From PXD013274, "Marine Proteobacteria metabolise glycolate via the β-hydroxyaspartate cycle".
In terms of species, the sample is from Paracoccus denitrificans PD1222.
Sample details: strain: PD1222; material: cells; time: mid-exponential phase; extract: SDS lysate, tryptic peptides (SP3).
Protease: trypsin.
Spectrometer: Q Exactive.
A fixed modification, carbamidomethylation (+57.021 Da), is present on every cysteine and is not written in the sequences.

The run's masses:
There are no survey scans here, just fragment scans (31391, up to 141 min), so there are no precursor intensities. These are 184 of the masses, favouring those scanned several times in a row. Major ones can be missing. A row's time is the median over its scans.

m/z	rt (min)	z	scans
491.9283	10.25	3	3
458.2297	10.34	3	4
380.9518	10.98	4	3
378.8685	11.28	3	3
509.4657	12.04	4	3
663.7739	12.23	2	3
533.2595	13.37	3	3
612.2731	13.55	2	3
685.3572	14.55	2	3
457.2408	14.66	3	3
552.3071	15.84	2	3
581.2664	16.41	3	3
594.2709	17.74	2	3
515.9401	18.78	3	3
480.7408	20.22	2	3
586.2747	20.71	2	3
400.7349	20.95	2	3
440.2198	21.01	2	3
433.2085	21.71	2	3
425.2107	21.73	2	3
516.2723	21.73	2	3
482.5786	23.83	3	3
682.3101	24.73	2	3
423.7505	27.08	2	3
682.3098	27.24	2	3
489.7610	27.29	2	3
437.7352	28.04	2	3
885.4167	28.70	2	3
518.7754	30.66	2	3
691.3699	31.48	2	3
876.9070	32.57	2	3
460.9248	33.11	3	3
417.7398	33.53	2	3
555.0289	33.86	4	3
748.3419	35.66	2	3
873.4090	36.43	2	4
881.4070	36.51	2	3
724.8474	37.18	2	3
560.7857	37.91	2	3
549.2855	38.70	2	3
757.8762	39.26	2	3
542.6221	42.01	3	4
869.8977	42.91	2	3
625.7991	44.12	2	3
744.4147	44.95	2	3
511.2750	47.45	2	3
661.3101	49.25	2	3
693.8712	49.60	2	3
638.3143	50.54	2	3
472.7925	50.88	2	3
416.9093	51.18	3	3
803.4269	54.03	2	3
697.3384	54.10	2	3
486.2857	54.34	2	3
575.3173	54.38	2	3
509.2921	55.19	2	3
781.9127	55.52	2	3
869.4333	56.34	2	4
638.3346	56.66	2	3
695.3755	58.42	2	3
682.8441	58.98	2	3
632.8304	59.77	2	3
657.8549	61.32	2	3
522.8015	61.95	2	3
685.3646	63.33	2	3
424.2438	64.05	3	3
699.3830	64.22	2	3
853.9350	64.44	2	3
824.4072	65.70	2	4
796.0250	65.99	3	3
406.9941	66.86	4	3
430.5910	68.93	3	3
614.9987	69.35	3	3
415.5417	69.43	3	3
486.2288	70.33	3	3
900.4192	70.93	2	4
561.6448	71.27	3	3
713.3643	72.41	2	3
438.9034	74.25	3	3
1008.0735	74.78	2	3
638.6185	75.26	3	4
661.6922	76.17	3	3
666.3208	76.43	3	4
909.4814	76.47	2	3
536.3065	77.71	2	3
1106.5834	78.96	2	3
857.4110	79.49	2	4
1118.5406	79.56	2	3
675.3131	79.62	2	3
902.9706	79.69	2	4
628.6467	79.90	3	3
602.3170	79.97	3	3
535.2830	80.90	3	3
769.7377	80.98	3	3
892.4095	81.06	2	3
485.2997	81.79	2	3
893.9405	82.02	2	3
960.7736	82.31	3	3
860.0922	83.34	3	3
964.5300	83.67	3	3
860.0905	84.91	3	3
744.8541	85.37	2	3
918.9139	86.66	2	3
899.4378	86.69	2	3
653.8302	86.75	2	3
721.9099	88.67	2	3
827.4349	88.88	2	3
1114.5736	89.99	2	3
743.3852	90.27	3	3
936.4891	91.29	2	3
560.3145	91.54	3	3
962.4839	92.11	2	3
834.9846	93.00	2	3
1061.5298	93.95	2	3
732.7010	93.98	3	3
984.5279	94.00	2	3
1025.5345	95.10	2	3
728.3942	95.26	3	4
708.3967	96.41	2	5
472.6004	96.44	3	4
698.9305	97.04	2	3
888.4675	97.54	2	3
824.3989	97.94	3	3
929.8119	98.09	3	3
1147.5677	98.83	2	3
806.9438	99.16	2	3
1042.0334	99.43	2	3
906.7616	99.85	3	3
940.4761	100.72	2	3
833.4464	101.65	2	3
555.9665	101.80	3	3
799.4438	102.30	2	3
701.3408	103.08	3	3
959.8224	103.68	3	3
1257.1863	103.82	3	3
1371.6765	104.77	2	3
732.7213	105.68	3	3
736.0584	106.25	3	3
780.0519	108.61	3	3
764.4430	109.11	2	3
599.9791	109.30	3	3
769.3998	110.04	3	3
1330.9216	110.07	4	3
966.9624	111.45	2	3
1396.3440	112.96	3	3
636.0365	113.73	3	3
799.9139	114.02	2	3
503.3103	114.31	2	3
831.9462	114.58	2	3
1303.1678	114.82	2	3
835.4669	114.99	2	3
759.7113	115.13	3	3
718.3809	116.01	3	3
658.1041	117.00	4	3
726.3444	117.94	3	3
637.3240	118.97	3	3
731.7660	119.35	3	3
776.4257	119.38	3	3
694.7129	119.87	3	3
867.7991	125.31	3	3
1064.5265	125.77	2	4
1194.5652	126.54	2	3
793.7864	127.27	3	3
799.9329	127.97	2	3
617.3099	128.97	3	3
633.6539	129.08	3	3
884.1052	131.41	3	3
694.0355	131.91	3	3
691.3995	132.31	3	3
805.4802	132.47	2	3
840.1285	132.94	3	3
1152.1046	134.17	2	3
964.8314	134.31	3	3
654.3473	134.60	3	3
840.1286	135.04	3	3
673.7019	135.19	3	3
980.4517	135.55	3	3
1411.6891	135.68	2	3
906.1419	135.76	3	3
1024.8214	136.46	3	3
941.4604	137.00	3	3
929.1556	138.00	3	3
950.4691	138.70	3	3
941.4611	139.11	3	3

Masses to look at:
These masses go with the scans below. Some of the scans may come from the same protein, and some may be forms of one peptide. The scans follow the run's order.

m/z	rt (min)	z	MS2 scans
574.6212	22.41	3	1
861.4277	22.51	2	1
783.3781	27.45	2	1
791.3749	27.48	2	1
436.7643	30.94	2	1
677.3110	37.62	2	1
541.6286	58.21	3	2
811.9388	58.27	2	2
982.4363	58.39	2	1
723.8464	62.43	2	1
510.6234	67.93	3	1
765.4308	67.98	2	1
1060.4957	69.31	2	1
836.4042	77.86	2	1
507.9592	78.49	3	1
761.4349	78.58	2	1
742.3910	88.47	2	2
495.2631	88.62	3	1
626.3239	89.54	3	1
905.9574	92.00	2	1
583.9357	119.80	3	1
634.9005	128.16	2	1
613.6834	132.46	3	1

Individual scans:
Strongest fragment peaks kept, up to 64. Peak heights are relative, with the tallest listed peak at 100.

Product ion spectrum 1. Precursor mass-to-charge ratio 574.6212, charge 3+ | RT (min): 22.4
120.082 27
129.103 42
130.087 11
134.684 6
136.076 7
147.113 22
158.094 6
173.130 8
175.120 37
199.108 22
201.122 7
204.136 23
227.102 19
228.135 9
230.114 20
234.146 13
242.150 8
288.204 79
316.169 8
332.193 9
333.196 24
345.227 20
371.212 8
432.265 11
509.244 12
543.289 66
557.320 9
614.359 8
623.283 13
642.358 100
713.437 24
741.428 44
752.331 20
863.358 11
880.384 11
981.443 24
Marked peaks: 147.113 is y1+ +K, 234.146 is y2+ +S, 509.244 is y5+ +SGM, 623.283 is y6+ +N, 752.331 is y7+ +E, 880.384 is y8+ +Q, 981.443 is y9+ +T, 543.289 is b5+, 642.358 is b6+ +V, 741.428 is b7+ +V, 371.212 is b7++, 129.103 is y1-H2O+, 130.087 is y1-NH3+, 863.358 is y8-NH3+, 713.437 is a7+, 173.130 is LS-CO internal, 201.122 is LS internal, 230.114 is TQ internal
Proposed sequence: RLSGEVVTQENSGMSK
Est. probability: 0.99

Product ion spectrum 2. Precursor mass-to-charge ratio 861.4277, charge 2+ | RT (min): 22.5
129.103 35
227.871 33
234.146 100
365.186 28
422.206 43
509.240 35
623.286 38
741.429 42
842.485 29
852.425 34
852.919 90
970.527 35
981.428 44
Same neutral mass as scan 1, in a different charge state and at about the same time. Shared peaks include that scan's b7+, y2+, y5+, y6+ and y9+.
Marked peaks: 234.146 is y2+ +SK, 365.186 is y3+ +M, 422.206 is y4+ +G, 509.240 is y5+ +S, 623.286 is y6+ +N, 981.428 is y9+ +TQE, 741.429 is b7+, 842.485 is b8+ +T, 970.527 is b9+ +Q, 129.103 is y1-H2O+, 852.425 is precursor-H2O++, 852.919 is precursor-NH3++
Proposed sequence: RLSGEVVTQENSGMSK
Est. probability: 0.99

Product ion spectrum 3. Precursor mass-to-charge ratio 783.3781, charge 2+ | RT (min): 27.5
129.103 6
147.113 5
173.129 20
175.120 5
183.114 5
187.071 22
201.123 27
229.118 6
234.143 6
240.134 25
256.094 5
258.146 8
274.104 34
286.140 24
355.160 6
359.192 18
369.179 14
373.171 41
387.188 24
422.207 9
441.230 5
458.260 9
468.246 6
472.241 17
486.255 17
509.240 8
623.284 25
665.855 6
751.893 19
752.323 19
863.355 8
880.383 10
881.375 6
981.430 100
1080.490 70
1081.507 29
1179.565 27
Against scan 2, this peptide measures about 156.10 Da lighter. Shared peaks include that scan's y2+, y4+, y5+, y6+ and y9+.
Marked peaks: 147.113 is y1+ +K, 234.143 is y2+ +S, 422.207 is y4+ +GM, 509.240 is y5+ +S, 623.284 is y6+ +N, 752.323 is y7+ +E, 880.383 is y8+ +Q, 981.430 is y9+ +T, 1080.490 is y10+ +V, 1179.565 is y11+ +V, 201.123 is b2+ +LS, 258.146 is b3+ +G, 387.188 is b4+ +E, 486.255 is b5+ +V, 129.103 is y1-H2O+, 863.355 is y8-NH3+, 183.114 is b2-H2O+, 240.134 is b3-H2O+, 369.179 is b4-H2O+, 468.246 is b5-H2O+, 173.129 is a2+, 359.192 is a4+, 458.260 is a5+, 187.071 is GE internal, 229.118 is EV internal, 256.094 is SGE-H2O internal, 274.104 is SGE internal, 286.140 is GEV internal, 373.171 is SGEV internal
Proposed sequence: LSGEVVTQENSGMSK
Est. probability: 0.99

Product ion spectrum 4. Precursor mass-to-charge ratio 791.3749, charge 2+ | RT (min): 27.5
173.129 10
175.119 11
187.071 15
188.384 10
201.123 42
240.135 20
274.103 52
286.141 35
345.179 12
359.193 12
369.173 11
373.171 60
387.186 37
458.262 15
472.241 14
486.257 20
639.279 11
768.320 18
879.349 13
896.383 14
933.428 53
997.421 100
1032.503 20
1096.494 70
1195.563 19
Against scan 3, the neutral mass is about 15.99 Da heavier. Shared peaks include that scan's b2+, b4+ and b5+. Shifted by that mass: scan 3's y6+ to 639.279, y7+ to 768.320, y8+ to 896.383, y9+ to 997.421, y10+ to 1096.494.
Marked peaks: 639.279 is y6+, 768.320 is y7+ +E, 896.383 is y8+ +Q, 997.421 is y9+ +T, 1096.494 is y10+ +V, 1195.563 is y11+ +V, 201.123 is b2+ +LS, 387.186 is b4+ +GE, 486.257 is b5+ +V, 879.349 is y8-NH3+, 933.428 is y9-CH4SO+, 1032.503 is y10-CH4SO+, 240.135 is b3-H2O+, 369.173 is b4-H2O+, 173.129 is a2+, 359.193 is a4+, 458.262 is a5+, 187.071 is GE internal, 274.103 is SGE internal, 286.141 is GEV internal, 373.171 is SGEV internal
Proposed sequence: LSGEVVTQENSGM[Oxidation]SK
Est. probability: 0.99

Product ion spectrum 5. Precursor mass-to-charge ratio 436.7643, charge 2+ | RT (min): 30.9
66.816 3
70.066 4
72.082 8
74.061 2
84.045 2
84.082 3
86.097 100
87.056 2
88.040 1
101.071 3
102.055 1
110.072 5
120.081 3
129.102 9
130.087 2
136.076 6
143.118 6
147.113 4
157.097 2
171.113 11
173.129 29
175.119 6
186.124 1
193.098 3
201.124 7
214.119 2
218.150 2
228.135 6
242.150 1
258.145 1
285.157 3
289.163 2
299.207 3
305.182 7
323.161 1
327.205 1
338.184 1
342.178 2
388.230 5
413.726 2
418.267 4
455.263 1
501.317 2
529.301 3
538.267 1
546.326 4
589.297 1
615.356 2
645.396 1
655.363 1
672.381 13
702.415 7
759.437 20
Marked peaks: 147.113 is y1+ +K, 218.150 is y2+ +A, 305.182 is y3+ +S, 418.267 is y4+ +L, 546.326 is y5+ +Q, 645.396 is y6+ +V, 702.415 is y7+ +G, 759.437 is y8+ +G, 171.113 is b2+ +LG, 228.135 is b3+ +G, 327.205 is b4+ +V, 455.263 is b5+ +Q, 129.102 is y1-H2O+, 130.087 is y1-NH3+, 201.124 is y2-NH3+, 529.301 is y5-NH3+, 143.118 is a2+, 299.207 is a4+, 157.097 is GV internal, 214.119 is GGV internal, 242.150 is QL internal, 285.157 is GVQ internal, 342.178 is GGVQ internal, 72.082 is imm V, 84.045 is imm Q-NH3, 84.082 is imm K-NH3, 86.097 is imm L/I, 101.071 is imm Q
Proposed sequence: LGGVQLSAK
Est. probability: 0.99
Another precursor seems to contribute: SLGNIVNR (2+, m/z 436.75): 175.119 is y1+, 258.145 is b3+, 289.163 is y2+, 388.230 is y3+, 501.317 is y4+, 615.356 is y5+, 672.381 is y6+

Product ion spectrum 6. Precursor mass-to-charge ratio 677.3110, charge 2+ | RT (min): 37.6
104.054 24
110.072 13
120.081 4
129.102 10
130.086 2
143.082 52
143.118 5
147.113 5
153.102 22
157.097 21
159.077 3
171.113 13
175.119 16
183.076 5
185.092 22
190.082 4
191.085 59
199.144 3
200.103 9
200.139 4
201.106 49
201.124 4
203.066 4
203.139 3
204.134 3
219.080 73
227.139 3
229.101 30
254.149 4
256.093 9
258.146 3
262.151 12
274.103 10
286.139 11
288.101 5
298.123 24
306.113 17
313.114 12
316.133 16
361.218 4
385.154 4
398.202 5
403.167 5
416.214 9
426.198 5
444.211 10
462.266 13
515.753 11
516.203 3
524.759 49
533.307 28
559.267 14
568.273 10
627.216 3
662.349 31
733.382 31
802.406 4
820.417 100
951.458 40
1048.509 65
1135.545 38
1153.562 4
Marked peaks: 175.119 is y1+ +R, 262.151 is y2+ +S, 361.218 is y3+ +V, 462.266 is y4+ +T, 533.307 is y5+ +A, 662.349 is y6+ +E, 733.382 is y7+ +A, 820.417 is y8+ +S, 951.458 is y9+ +M, 1048.509 is y10+ +P, 524.759 is y10++, 1135.545 is y11+ +S, 568.273 is y11++, 219.080 is b2+ +SM, 306.113 is b3+ +S, 403.167 is b4+ +P, 802.406 is y8-H2O+, 515.753 is y10-H2O++, 559.267 is y11-H2O++, 288.101 is b3-H2O+, 385.154 is b4-H2O+, 516.203 is b5-H2O+, 191.085 is a2+, 157.097 is SP-CO internal, 159.077 is SA internal, 185.092 is SP internal, 201.106 is PM-CO internal, 201.124 is TV internal, 229.101 is PM internal, 298.123 is MSP-H2O internal, 316.133 is MSP internal, 104.054 is imm M
Proposed sequence: SMSPMSAEATVSR
Est. probability: 0.99

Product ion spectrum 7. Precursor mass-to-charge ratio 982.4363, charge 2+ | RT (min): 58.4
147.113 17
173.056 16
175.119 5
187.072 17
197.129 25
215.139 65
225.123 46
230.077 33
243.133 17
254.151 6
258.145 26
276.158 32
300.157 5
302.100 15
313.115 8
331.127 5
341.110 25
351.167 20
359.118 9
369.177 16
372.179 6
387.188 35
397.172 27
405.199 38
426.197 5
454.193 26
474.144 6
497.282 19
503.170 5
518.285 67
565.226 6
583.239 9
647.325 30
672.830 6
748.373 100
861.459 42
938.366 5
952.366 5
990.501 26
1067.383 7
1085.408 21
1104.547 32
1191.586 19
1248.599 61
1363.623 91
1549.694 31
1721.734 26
Marked peaks: 147.113 is y1+ +K, 276.158 is y2+ +E, 405.199 is y3+ +E, 518.285 is y4+ +L, 647.325 is y5+ +E, 748.373 is y6+ +T, 861.459 is y7+ +I, 990.501 is y8+ +E, 1104.547 is y9+ +N, 1191.586 is y10+ +S, 1248.599 is y11+ +G, 1363.623 is y12+ +D, 1549.694 is y14+ +GE, 1721.734 is y16+ +GD, 243.133 is b2+ +EL, 300.157 is b3+ +G, 258.145 is y2-H2O+, 387.188 is y3-H2O+, 225.123 is b2-H2O+, 397.172 is b4-H2O+, 454.193 is b5-H2O+, 583.239 is b6-H2O+, 1085.408 is b11-H2O+, 215.139 is a2+, 173.056 is GD internal, 187.072 is GE internal, 230.077 is GDG internal, 302.100 is DGE internal, 313.115 is SNE-H2O internal, 331.127 is SNE internal, 359.118 is GDGE internal, 372.179 is ELE internal
Proposed sequence: ELGDGEDGSNEITELEEK
Est. probability: 0.99

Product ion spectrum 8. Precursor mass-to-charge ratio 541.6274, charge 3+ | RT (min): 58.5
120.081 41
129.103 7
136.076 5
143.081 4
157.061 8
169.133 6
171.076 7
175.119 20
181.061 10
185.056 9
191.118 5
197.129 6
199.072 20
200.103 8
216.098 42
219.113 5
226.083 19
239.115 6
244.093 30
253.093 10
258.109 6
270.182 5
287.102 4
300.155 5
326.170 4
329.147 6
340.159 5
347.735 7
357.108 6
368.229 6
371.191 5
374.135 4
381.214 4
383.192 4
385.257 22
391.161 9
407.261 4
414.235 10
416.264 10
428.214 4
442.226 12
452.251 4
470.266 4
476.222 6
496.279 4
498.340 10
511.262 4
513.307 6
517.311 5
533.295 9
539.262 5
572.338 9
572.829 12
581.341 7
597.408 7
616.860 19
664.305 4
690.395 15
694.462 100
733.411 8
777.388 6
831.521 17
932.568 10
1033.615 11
Marked peaks: 175.119 is y1+ +R, 385.257 is y3+ +PL, 498.340 is y4+ +L, 597.408 is y5+ +V, 694.462 is y6+ +P, 347.735 is y6++, 831.521 is y7+ +H, 416.264 is y7++, 932.568 is y8+ +T, 1033.615 is y9+ +T, 517.311 is y9++, 581.341 is y10++ +Q, 616.860 is y11++ +A, 690.395 is y12++ +F, 244.093 is b2+ +NE, 391.161 is b3+ +F, 368.229 is y3-NH3+, 572.338 is y10-H2O++, 572.829 is y10-NH3++, 226.083 is b2-H2O+, 374.135 is b3-NH3+, 216.098 is a2+, 169.133 is PV-CO internal, 191.118 is FA-CO internal, 197.129 is PV internal, 200.103 is AQ internal, 219.113 is FA internal, 239.115 is TH internal, 340.159 is TTH internal, 120.081 is imm F
Proposed sequence: NEFAQTTHPVLPLR
Est. probability: 0.99
Another precursor seems to contribute: VNHPSEILSIGETVK (3+, m/z 541.63): 533.295 is y5+, 664.305 is b6+, 733.411 is y7+, 777.388 is b7+

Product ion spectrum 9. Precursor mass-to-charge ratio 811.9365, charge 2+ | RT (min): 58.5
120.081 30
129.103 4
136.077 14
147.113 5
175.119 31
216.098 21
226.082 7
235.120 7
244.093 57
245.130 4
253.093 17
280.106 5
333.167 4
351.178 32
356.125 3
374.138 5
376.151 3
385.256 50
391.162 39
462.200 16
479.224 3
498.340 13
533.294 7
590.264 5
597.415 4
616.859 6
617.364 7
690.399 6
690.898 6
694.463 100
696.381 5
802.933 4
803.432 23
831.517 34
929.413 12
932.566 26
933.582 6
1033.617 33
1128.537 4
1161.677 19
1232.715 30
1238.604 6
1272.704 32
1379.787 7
Same neutral mass as scan 8, in a different charge state and at about the same time. The peaks in common include that scan's y4+, y5+, y6+, y7+, y8+, y9+, y11++ and y12++.
Marked peaks: 175.119 is y1+ +R, 385.256 is y3+ +PL, 498.340 is y4+ +L, 597.415 is y5+ +V, 694.463 is y6+ +P, 831.517 is y7+ +H, 932.566 is y8+ +T, 1033.617 is y9+ +T, 1161.677 is y10+ +Q, 1232.715 is y11+ +A, 616.859 is y11++, 1379.787 is y12+ +F, 690.399 is y12++, 244.093 is b2+ +NE, 391.162 is b3+ +F, 462.200 is b4+ +A, 590.264 is b5+ +Q, 929.413 is b8+ +TTH, 226.082 is b2-H2O+, 374.138 is b3-NH3+, 216.098 is a2+, 802.933 is precursor-H2O++, 803.432 is precursor-NH3++, 235.120 is HP internal, 120.081 is imm F, 617.364 is y11++ M+1, 690.898 is y12++ M+1
Proposed sequence: NEFAQTTHPVLPLR
Est. probability: 0.99

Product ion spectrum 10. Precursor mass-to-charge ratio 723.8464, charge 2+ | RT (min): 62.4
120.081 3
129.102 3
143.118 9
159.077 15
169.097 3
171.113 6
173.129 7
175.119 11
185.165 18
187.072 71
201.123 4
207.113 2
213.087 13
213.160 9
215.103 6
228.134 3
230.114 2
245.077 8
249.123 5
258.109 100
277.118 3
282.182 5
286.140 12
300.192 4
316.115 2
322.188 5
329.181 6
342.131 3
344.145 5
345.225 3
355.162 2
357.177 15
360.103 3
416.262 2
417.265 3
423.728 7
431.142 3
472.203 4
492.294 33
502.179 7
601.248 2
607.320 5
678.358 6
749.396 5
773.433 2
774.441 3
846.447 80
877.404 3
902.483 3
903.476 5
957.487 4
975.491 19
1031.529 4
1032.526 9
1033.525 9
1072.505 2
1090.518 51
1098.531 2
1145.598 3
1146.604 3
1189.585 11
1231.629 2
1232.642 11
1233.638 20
Marked peaks: 175.119 is y1+ +R, 322.188 is y2+ +F, 492.294 is y4+ +GI, 607.320 is y5+ +D, 678.358 is y6+ +A, 749.396 is y7+ +A, 846.447 is y8+ +P, 423.728 is y8++, 975.491 is y9+ +E, 1090.518 is y10+ +D, 1189.585 is y11+ +V, 187.072 is b2+ +DA, 258.109 is b3+ +A, 357.177 is b4+ +V, 472.203 is b5+ +D, 601.248 is b6+ +E, 417.265 is y3-H2O+, 957.487 is y9-H2O+, 1072.505 is y10-H2O+, 159.077 is a2+, 230.114 is a3+, 329.181 is a4+, 143.118 is AV-CO internal, 169.097 is PA internal, 171.113 is AV internal, 215.103 is VD internal, 245.077 is DE internal, 286.140 is AVD internal, 342.131 is DEP internal, 344.145 is VDE internal, 355.162 is PAAD internal, 120.081 is imm F
Proposed sequence: DAAVDEPAADGIFR
Est. probability: 0.99

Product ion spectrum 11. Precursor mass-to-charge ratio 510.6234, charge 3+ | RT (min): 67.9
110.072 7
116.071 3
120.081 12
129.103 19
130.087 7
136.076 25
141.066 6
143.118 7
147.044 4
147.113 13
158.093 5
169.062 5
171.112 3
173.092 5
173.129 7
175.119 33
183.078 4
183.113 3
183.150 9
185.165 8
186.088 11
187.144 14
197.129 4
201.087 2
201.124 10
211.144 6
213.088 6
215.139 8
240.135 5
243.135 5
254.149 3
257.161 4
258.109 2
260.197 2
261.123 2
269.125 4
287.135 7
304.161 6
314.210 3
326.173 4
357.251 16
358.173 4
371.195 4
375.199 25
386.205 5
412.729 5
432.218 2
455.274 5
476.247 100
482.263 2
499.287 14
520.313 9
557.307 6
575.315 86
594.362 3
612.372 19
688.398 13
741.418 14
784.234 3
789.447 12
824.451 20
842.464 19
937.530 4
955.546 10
Marked peaks: 175.119 is y1+ +R, 304.161 is y2+ +E, 375.199 is y3+ +A, 476.247 is y4+ +T, 575.315 is y5+ +V, 688.398 is y6+ +L, 789.447 is y7+ +T, 257.161 is b2+ +KQ, 386.205 is b3+ +E, 499.287 is b4+ +L, 612.372 is b5+ +L, 741.418 is b6+ +E, 842.464 is b7+ +T, 955.546 is b8+ +L, 158.093 is y1-NH3+, 287.135 is y2-NH3+, 358.173 is y3-NH3+, 557.307 is y5-H2O+, 240.135 is b2-NH3+, 482.263 is b4-NH3+, 594.362 is b5-H2O+, 824.451 is b7-H2O+, 412.729 is b7-H2O++, 937.530 is b8-H2O+, 173.092 is TA internal, 173.129 is VT-CO internal, 183.078 is AE-H2O internal, 183.113 is VT-H2O internal, 187.144 is TL-CO internal, 197.129 is TL-H2O internal, 201.087 is AE internal, 201.124 is VT internal, 215.139 is TL internal, 243.135 is EL internal, 258.109 is QE internal, 314.210 is TLV internal, 371.195 is QEL internal
Proposed sequence: KQELLETLVTAER
Est. probability: 0.99

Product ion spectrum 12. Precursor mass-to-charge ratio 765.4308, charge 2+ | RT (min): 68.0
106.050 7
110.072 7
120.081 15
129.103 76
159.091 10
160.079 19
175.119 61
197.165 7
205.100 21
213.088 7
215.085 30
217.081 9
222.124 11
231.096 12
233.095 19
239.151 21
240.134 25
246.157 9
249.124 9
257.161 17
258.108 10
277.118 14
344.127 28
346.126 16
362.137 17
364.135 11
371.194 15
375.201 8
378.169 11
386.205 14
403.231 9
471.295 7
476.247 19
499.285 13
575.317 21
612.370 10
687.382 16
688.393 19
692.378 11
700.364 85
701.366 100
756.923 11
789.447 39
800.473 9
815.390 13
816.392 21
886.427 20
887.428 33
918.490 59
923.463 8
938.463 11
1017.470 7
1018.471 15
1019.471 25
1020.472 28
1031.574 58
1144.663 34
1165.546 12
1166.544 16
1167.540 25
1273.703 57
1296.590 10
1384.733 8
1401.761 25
Same neutral mass as scan 11, in a different charge state and at about the same time. Recurring here: that scan's b4+, b5+, y1+, y3+, y4+, y5+, y6+ and y7+.
Marked peaks: 175.119 is y1+ +R, 375.201 is y3+ +AE, 476.247 is y4+ +T, 575.317 is y5+ +V, 688.393 is y6+ +L, 789.447 is y7+ +T, 918.490 is y8+ +E, 1031.574 is y9+ +L, 1144.663 is y10+ +L, 1273.703 is y11+ +E, 1401.761 is y12+ +Q, 257.161 is b2+ +KQ, 386.205 is b3+ +E, 499.285 is b4+ +L, 612.370 is b5+ +L, 1384.733 is y12-NH3+, 692.378 is y12-H2O++, 239.151 is b2-H2O+, 240.134 is b2-NH3+, 471.295 is a4+, 756.923 is precursor-NH3++, 371.194 is QEL internal
Proposed sequence: KQELLETLVTAER
Est. probability: 0.99

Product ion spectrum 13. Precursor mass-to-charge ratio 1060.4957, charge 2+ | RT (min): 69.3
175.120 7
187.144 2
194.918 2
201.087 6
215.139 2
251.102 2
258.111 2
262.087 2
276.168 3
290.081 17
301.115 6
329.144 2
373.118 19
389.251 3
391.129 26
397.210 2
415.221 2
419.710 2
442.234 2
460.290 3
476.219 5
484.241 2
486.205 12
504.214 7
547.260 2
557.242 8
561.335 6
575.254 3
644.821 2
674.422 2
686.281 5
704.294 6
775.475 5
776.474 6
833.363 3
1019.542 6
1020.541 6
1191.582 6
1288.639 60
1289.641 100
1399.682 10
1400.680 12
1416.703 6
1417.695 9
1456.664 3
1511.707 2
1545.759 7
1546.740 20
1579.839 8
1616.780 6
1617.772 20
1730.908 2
Marked peaks: 175.120 is y1+ +R, 276.168 is y2+ +T, 389.251 is y3+ +L, 460.290 is y4+ +A, 561.335 is y5+ +T, 674.422 is y6+ +L, 775.475 is y7+ +T, 1019.542 is y9+ +ED, 1191.582 is y11+ +GD, 1288.639 is y12+ +P, 644.821 is y12++, 1416.703 is y13+ +Q, 1545.759 is y14+ +E, 1616.780 is y15+ +A, 290.081 is b2+ +CE, 391.129 is b3+ +T, 504.214 is b4+ +L, 575.254 is b5+ +A, 704.294 is b6+ +E, 1399.682 is y13-NH3+, 373.118 is b3-H2O+, 486.205 is b4-H2O+, 557.242 is b5-H2O+, 686.281 is b6-H2O+, 262.087 is a2+, 476.219 is a4+, 547.260 is a5+, 187.144 is TL-CO internal, 201.087 is AE internal, 215.139 is TL internal, 258.111 is EQ internal, 329.144 is AEQ internal, 415.221 is ETLA internal, 442.234 is LAEQ internal, 1020.541 is y9+ M+1, 1400.680 is y13-NH3+ M+1, 1417.695 is y13+ M+1
Proposed sequence: CETLAEQPGDEDTLTALTR
Est. probability: 0.99

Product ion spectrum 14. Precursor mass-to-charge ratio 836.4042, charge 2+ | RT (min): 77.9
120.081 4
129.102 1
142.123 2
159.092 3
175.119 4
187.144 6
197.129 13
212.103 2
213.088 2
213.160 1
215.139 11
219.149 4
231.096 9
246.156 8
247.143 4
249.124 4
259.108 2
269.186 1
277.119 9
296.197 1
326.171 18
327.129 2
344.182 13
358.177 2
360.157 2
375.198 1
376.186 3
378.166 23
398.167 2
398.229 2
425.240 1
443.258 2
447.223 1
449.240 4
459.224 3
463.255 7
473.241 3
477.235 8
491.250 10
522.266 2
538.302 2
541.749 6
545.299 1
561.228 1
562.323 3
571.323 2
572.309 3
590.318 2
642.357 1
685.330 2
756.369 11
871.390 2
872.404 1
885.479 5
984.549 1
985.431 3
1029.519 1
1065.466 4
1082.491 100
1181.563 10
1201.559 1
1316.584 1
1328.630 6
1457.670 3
Marked peaks: 175.119 is y1+ +R, 246.156 is y2+ +A, 375.198 is y3+ +E, 522.266 is y4+ +F, 685.330 is y5+ +Y, 756.369 is y6+ +A, 871.390 is y7+ +D, 985.431 is y8+ +N, 1082.491 is y9+ +P, 541.749 is y9++, 1181.563 is y10+ +V, 1328.630 is y11+ +F, 1457.670 is y12+ +E, 215.139 is b2+ +IT, 344.182 is b3+ +E, 491.250 is b4+ +F, 590.318 is b5+ +V, 1065.466 is y9-NH3+, 197.129 is b2-H2O+, 326.171 is b3-H2O+, 473.241 is b4-H2O+, 572.309 is b5-H2O+, 187.144 is a2+, 463.255 is a4+, 562.323 is a5+, 212.103 is PN internal, 213.088 is TE-H2O internal, 219.149 is FV-CO internal, 231.096 is TE internal, 247.143 is FV internal, 249.124 is EF-CO internal, 259.108 is EF-H2O internal, 277.119 is EF internal, 327.129 is PND internal, 358.177 is EFV-H2O internal, 360.157 is TEF-H2O internal, 376.186 is EFV internal, 378.166 is TEF internal, 398.167 is PNDA internal, 477.235 is TEFV internal, 561.228 is PNDAY internal, 120.081 is imm F
Proposed sequence: ITEFVPNDAYFEAR
Est. probability: 0.99

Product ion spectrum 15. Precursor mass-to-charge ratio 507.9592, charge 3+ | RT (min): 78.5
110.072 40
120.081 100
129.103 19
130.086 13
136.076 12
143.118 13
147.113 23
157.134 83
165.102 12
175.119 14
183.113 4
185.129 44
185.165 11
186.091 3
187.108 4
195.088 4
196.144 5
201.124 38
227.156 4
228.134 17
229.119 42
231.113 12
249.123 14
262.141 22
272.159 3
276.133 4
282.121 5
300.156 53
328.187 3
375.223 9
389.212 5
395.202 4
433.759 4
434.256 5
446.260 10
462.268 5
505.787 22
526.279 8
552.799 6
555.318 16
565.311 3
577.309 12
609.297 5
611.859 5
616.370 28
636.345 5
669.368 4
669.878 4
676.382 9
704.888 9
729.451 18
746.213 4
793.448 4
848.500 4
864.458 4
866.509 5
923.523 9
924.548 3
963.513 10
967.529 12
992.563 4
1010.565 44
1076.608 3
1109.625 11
Marked peaks: 147.113 is y1+ +K, 262.141 is y2+ +D, 375.223 is y3+ +L, 446.260 is y4+ +A, 616.370 is y6+ +GI, 729.451 is y7+ +L, 866.509 is y8+ +H, 433.759 is y8++, 923.523 is y9+ +G, 462.268 is y9++, 1010.565 is y10+ +S, 505.787 is y10++, 1109.625 is y11+ +V, 555.318 is y11++, 611.859 is y12++ +L, 669.368 is y13++ +D, 704.888 is y14++ +A, 185.129 is b2+ +LA, 300.156 is b3+ +D, 963.513 is b10+, 1076.608 is b11+ +I, 129.103 is y1-H2O+, 130.086 is y1-NH3+, 848.500 is y8-H2O+, 992.563 is y10-H2O+, 565.311 is b12-H2O++, 157.134 is a2+, 272.159 is a3+, 187.108 is VS internal, 195.088 is GH internal, 201.124 is DL-CO internal, 229.119 is DL internal, 282.121 is SGH internal, 328.187 is DLV internal, 395.202 is SGHL internal, 110.072 is imm H
Proposed sequence: LADLVSGHLGIALDK
Est. probability: 0.99

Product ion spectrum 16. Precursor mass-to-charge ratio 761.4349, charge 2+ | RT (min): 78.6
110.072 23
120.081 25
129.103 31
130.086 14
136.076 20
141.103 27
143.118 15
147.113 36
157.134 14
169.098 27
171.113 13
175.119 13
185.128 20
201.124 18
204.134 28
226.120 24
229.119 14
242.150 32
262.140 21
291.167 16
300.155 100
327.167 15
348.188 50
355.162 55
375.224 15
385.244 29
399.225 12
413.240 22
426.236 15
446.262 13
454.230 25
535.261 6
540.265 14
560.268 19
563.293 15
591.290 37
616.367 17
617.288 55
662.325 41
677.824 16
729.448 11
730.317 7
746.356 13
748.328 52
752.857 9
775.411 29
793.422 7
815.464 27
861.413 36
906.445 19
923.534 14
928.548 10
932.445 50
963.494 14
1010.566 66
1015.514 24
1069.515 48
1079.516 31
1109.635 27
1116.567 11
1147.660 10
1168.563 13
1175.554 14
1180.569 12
Same neutral mass as scan 15, at another charge and at about the same time. The peaks in common include that scan's y2+, y3+, y4+, y6+, y7+, y9+, y10+ and y11+.
Marked peaks: 147.113 is y1+ +K, 262.140 is y2+ +D, 375.224 is y3+ +L, 446.262 is y4+ +A, 616.367 is y6+ +GI, 729.448 is y7+ +L, 923.534 is y9+ +GH, 1010.566 is y10+ +S, 1109.635 is y11+ +V, 185.128 is b2+ +LA, 300.155 is b3+ +D, 413.240 is b4+ +L, 793.422 is b8+, 129.103 is y1-H2O+, 130.086 is y1-NH3+, 775.411 is b8-H2O+, 157.134 is a2+, 385.244 is a4+, 242.150 is GIA internal, 399.225 is ADLV internal, 110.072 is imm H
Proposed sequence: LADLVSGHLGIALDK
Est. probability: 0.99

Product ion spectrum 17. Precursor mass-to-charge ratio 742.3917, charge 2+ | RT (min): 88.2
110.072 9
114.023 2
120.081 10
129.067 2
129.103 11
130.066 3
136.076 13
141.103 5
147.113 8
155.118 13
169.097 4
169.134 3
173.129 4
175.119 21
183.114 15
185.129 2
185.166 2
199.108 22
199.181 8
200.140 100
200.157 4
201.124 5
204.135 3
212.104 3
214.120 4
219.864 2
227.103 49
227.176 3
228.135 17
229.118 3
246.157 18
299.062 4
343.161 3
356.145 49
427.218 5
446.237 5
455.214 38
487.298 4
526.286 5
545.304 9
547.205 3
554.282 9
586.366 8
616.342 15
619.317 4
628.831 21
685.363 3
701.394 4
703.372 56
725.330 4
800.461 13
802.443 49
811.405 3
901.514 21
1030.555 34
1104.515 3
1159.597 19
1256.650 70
Marked peaks: 175.119 is y1+ +R, 246.157 is y2+ +A, 446.237 is y4+ +AE, 545.304 is y5+ +V, 616.342 is y6+ +A, 703.372 is y7+ +S, 802.443 is y8+ +V, 901.514 is y9+ +V, 1030.555 is y10+ +E, 1159.597 is y11+ +E, 1256.650 is y12+ +P, 628.831 is y12++, 228.135 is b2+ +NI, 200.140 is a2+, 199.108 is PE-CO internal, 201.124 is EV-CO internal, 227.103 is PE internal, 229.118 is EV internal, 356.145 is PEE internal, 455.214 is PEEV internal, 554.282 is PEEVV internal
Proposed sequence: NIPEEVVSAVAEAR
Est. probability: 0.99

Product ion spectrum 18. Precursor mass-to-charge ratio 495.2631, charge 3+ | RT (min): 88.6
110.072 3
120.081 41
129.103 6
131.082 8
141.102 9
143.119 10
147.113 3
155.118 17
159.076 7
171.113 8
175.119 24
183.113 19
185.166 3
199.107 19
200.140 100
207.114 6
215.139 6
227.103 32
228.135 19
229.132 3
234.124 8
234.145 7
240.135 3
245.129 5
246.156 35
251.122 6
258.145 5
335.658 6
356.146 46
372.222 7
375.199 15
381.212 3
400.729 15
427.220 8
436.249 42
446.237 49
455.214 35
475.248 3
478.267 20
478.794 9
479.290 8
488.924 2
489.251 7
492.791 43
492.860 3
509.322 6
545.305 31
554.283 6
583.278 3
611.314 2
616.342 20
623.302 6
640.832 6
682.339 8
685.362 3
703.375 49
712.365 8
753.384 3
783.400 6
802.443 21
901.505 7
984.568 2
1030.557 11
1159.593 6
The same neutral mass as scan 17, in a different charge state and at about the same time. The peaks in common include that scan's y4+, y5+, y6+, y7+, y8+, y9+, y10+ and y11+.
Marked peaks: 175.119 is y1+ +R, 246.156 is y2+ +A, 375.199 is y3+ +E, 446.237 is y4+ +A, 545.305 is y5+ +V, 616.342 is y6+ +A, 703.375 is y7+ +S, 802.443 is y8+ +V, 901.505 is y9+ +V, 1030.557 is y10+ +E, 1159.593 is y11+ +E, 228.135 is b2+ +NI, 583.278 is b5+ +PEE, 682.339 is b6+ +V, 229.132 is y2-NH3+, 200.140 is a2+, 131.082 is SA-CO internal, 143.119 is AV-CO internal, 159.076 is SA internal, 171.113 is AV internal, 199.107 is PE-CO internal, 227.103 is PE internal, 240.135 is VSA-H2O internal, 258.145 is VSA internal, 356.146 is PEE internal, 455.214 is PEEV internal, 554.283 is PEEVV internal
Proposed sequence: NIPEEVVSAVAEAR
Est. probability: 0.99

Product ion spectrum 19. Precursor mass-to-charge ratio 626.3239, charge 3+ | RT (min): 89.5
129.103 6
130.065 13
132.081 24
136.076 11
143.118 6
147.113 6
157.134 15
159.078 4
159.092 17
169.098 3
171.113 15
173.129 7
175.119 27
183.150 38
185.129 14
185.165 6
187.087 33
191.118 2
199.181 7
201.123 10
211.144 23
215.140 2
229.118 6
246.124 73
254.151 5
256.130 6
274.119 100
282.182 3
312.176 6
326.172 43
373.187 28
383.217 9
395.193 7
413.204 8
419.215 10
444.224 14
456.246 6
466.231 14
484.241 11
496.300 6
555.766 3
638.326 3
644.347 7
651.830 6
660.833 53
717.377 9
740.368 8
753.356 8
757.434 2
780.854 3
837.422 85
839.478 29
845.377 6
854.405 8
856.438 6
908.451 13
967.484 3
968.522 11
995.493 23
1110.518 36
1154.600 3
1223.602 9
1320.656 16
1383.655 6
Marked peaks: 175.119 is y1+ +R, 312.176 is y2+ +H, 383.217 is y3+ +A, 496.300 is y4+ +L, 740.368 is y6+ +DE, 837.422 is y7+ +P, 419.215 is y7++, 908.451 is y8+ +A, 995.493 is y9+ +S, 1110.518 is y10+ +D, 555.766 is y10++, 1223.602 is y11+ +L, 1320.656 is y12+ +P, 660.833 is y12++, 717.377 is y13++ +L, 274.119 is b2+ +SW, 373.187 is b3+ +V, 444.224 is b4+ +A, 651.830 is y12-H2O++, 246.124 is a2+, 143.118 is VA-CO internal, 157.134 is AL-CO internal, 159.078 is SA internal, 169.098 is AP internal, 171.113 is VA internal, 183.150 is LP-CO internal, 185.129 is AL internal, 201.123 is LD-CO internal, 211.144 is LP internal, 229.118 is LD internal, 256.130 is SAP internal, 282.182 is ALP internal, 326.172 is PLD internal, 413.204 is PLDS internal, 484.241 is PLDSA internal, 159.092 is imm W
Proposed sequence: SWVALPLDSAPDELAHR
Est. probability: 0.99

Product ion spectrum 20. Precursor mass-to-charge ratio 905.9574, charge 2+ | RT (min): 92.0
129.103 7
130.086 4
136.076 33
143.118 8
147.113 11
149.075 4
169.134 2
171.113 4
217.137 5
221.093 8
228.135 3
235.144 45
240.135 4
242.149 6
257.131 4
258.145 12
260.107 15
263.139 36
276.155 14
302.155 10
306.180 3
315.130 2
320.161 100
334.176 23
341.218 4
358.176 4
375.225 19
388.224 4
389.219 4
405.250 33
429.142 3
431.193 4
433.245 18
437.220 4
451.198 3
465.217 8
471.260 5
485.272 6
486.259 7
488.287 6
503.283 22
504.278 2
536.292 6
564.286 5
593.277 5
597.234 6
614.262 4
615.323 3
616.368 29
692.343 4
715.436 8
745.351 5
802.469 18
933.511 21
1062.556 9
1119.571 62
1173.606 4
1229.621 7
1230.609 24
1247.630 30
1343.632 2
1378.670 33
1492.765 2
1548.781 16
Marked peaks: 147.113 is y1+ +K, 276.155 is y2+ +E, 375.225 is y3+ +V, 503.283 is y4+ +Q, 616.368 is y5+ +L, 715.436 is y6+ +V, 802.469 is y7+ +S, 933.511 is y8+ +M, 1062.556 is y9+ +E, 1119.571 is y10+ +G, 1247.630 is y11+ +Q, 1378.670 is y12+ +M, 1548.781 is y14+ +GL, 263.139 is b2+ +VY, 320.161 is b3+ +G, 433.245 is b4+ +L, 564.286 is b5+ +M, 692.343 is b6+ +Q, 129.103 is y1-H2O+, 130.086 is y1-NH3+, 258.145 is y2-H2O+, 485.272 is y4-H2O+, 486.259 is y4-NH3+, 1229.621 is y11-H2O+, 1230.609 is y11-NH3+, 235.144 is a2+, 405.250 is a4+, 536.292 is a5+, 143.118 is GL-CO internal, 171.113 is GL internal, 221.093 is YG internal, 228.135 is QV internal, 242.149 is LQ internal, 260.107 is MQ internal, 302.155 is GLM internal, 315.130 is QGE internal, 334.176 is YGL internal, 341.218 is VLQ internal, 465.217 is YGLM internal, 136.076 is imm Y
Proposed sequence: VYGLMQGEMSVLQVEK
Est. probability: 0.99

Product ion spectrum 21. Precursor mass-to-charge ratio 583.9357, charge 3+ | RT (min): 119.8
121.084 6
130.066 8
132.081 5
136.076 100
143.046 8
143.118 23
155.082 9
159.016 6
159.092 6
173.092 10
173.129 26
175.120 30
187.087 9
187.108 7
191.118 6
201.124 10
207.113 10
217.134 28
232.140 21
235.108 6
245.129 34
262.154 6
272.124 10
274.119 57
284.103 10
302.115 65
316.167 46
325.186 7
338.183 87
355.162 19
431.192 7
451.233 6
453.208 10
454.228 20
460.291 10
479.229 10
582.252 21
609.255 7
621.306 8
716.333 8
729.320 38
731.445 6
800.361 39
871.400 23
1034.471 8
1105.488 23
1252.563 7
Marked peaks: 175.120 is y1+ +R, 338.183 is y2+ +Y, 453.208 is y3+ +D, 582.252 is y4+ +E, 729.320 is y5+ +F, 800.361 is y6+ +A, 871.400 is y7+ +A, 1034.471 is y8+ +Y, 1105.488 is y9+ +A, 1252.563 is y10+ +F, 302.115 is b2+ +DW, 716.333 is b6+, 284.103 is b2-H2O+, 274.119 is a2+, 207.113 is AY-CO internal, 217.134 is PF-CO internal, 235.108 is AY internal, 245.129 is PF internal, 316.167 is PFA internal, 479.229 is PFAY internal, 621.306 is PFAYAA internal, 136.076 is imm Y, 159.092 is imm W
Proposed sequence: DWVPFAYAAFEDYR
Est. probability: 0.99

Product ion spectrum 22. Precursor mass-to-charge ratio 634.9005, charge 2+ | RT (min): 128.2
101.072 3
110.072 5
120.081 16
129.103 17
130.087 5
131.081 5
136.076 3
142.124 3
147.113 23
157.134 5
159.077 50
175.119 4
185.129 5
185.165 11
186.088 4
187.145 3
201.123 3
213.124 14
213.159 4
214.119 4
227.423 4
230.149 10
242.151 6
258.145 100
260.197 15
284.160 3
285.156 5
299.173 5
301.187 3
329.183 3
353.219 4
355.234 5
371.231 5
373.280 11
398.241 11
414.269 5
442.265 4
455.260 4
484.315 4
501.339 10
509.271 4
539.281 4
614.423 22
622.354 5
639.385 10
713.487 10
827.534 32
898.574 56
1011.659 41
Marked peaks: 147.113 is y1+ +K, 260.197 is y2+ +L, 373.280 is y3+ +L, 501.339 is y4+ +Q, 614.423 is y5+ +L, 713.487 is y6+ +V, 827.534 is y7+ +N, 414.269 is y7++, 898.574 is y8+ +A, 1011.659 is y9+ +L, 159.077 is b2+ +TG, 258.145 is b3+ +V, 371.231 is b4+ +L, 442.265 is b5+ +A, 129.103 is y1-H2O+, 130.087 is y1-NH3+, 484.315 is y4-NH3+, 353.219 is b4-H2O+, 539.281 is b6-NH3+, 131.081 is a2+, 230.149 is a3+, 157.134 is LA-CO internal, 185.129 is LA internal, 185.165 is VL-CO internal, 186.088 is AN internal, 213.159 is VL internal, 214.119 is NV internal, 242.151 is LQ internal, 285.156 is ANV internal, 299.173 is LAN internal, 355.234 is LQL internal, 398.241 is VLAN internal, 455.260 is NVLQ internal, 101.072 is imm Q
Proposed sequence: TGVLANVLQLLK
Est. probability: 0.99

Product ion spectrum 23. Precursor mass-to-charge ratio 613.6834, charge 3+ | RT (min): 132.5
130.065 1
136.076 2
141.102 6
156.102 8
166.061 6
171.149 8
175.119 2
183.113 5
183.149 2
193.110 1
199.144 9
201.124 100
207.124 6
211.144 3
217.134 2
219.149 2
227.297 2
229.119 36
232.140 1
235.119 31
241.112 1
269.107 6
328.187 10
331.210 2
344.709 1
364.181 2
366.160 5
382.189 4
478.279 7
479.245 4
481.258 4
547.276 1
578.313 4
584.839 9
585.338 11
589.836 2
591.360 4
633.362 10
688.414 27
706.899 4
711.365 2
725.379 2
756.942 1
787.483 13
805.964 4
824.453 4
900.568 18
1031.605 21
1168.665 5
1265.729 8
Marked peaks: 175.119 is y1+ +R, 232.140 is y2+ +G, 331.210 is y3+ +V, 478.279 is y4+ +F, 591.360 is y5+ +L, 688.414 is y6+ +P, 344.709 is y6++, 787.483 is y7+ +V, 900.568 is y8+ +I, 1031.605 is y9+ +M, 1168.665 is y10+ +H, 584.839 is y10++, 1265.729 is y11+ +P, 633.362 is y11++, 706.899 is y12++ +F, 805.964 is y14++ +VV, 229.119 is b2+ +DI, 328.187 is b3+ +V, 201.124 is a2+, 171.149 is VV-CO internal, 183.149 is PL-CO internal, 199.144 is VV internal, 207.124 is PH-CO internal, 211.144 is PL internal, 235.119 is PH internal, 241.112 is HM-CO internal, 269.107 is HM internal, 366.160 is PHM internal, 382.189 is FPH internal, 479.245 is PHMI internal, 481.258 is VFPH internal, 578.313 is PHMIV internal, 585.338 is y10++ M+1
Proposed sequence: DIVVFPHMIVPLFVGR
Est. probability: 0.99

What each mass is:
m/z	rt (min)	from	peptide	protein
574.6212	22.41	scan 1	RLSGEVVTQENSGMSK	thyX
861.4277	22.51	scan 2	RLSGEVVTQENSGMSK	thyX
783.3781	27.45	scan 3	LSGEVVTQENSGMSK	thyX
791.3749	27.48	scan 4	LSGEVVTQENSGM[Oxidation]SK	thyX
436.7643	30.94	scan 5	LGGVQLSAK	thyX
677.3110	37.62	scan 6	SMSPMSAEATVSR	lon
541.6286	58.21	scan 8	NEFAQTTHPVLPLR	lon
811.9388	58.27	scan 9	NEFAQTTHPVLPLR	lon
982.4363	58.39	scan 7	ELGDGEDGSNEITELEEK	lon
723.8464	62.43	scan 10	DAAVDEPAADGIFR	lon
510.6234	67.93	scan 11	KQELLETLVTAER	lon
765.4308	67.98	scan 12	KQELLETLVTAER	lon
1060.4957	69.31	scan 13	CETLAEQPGDEDTLTALTR	lon
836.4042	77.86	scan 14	ITEFVPNDAYFEAR	lon
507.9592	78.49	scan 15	LADLVSGHLGIALDK	lon
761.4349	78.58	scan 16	LADLVSGHLGIALDK	lon
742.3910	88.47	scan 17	NIPEEVVSAVAEAR	lon
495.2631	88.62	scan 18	NIPEEVVSAVAEAR	lon
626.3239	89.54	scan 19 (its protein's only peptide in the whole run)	SWVALPLDSAPDELAHR	MmcQ/YjbR family DNA-binding protein (A1B9D6) (rests on one peptide)
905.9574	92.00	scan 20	VYGLMQGEMSVLQVEK	lon
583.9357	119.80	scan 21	DWVPFAYAAFEDYR	thyX
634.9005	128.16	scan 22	TGVLANVLQLLK	lon
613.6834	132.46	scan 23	DIVVFPHMIVPLFVGR	lon

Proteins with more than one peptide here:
- Scans 1, 2, 3, 4, 5 and 21: 4 peptides of Flavin-dependent thymidylate synthase (thyX, A1B0K1). These scans cover residues 254-276 and 284-299 of its 310 residues.
- Scans 6, 7, 8, 9, 10, 11, 12, 13, 14, 15, 16, 17, 18, 20, 22 and 23: 12 peptides of Lon protease (lon, A1B832). These scans cover residues 2-31, 55-80, 98-130, 145-158, 163-190, 194-209, 238-255 and 278-290 of its 805 residues.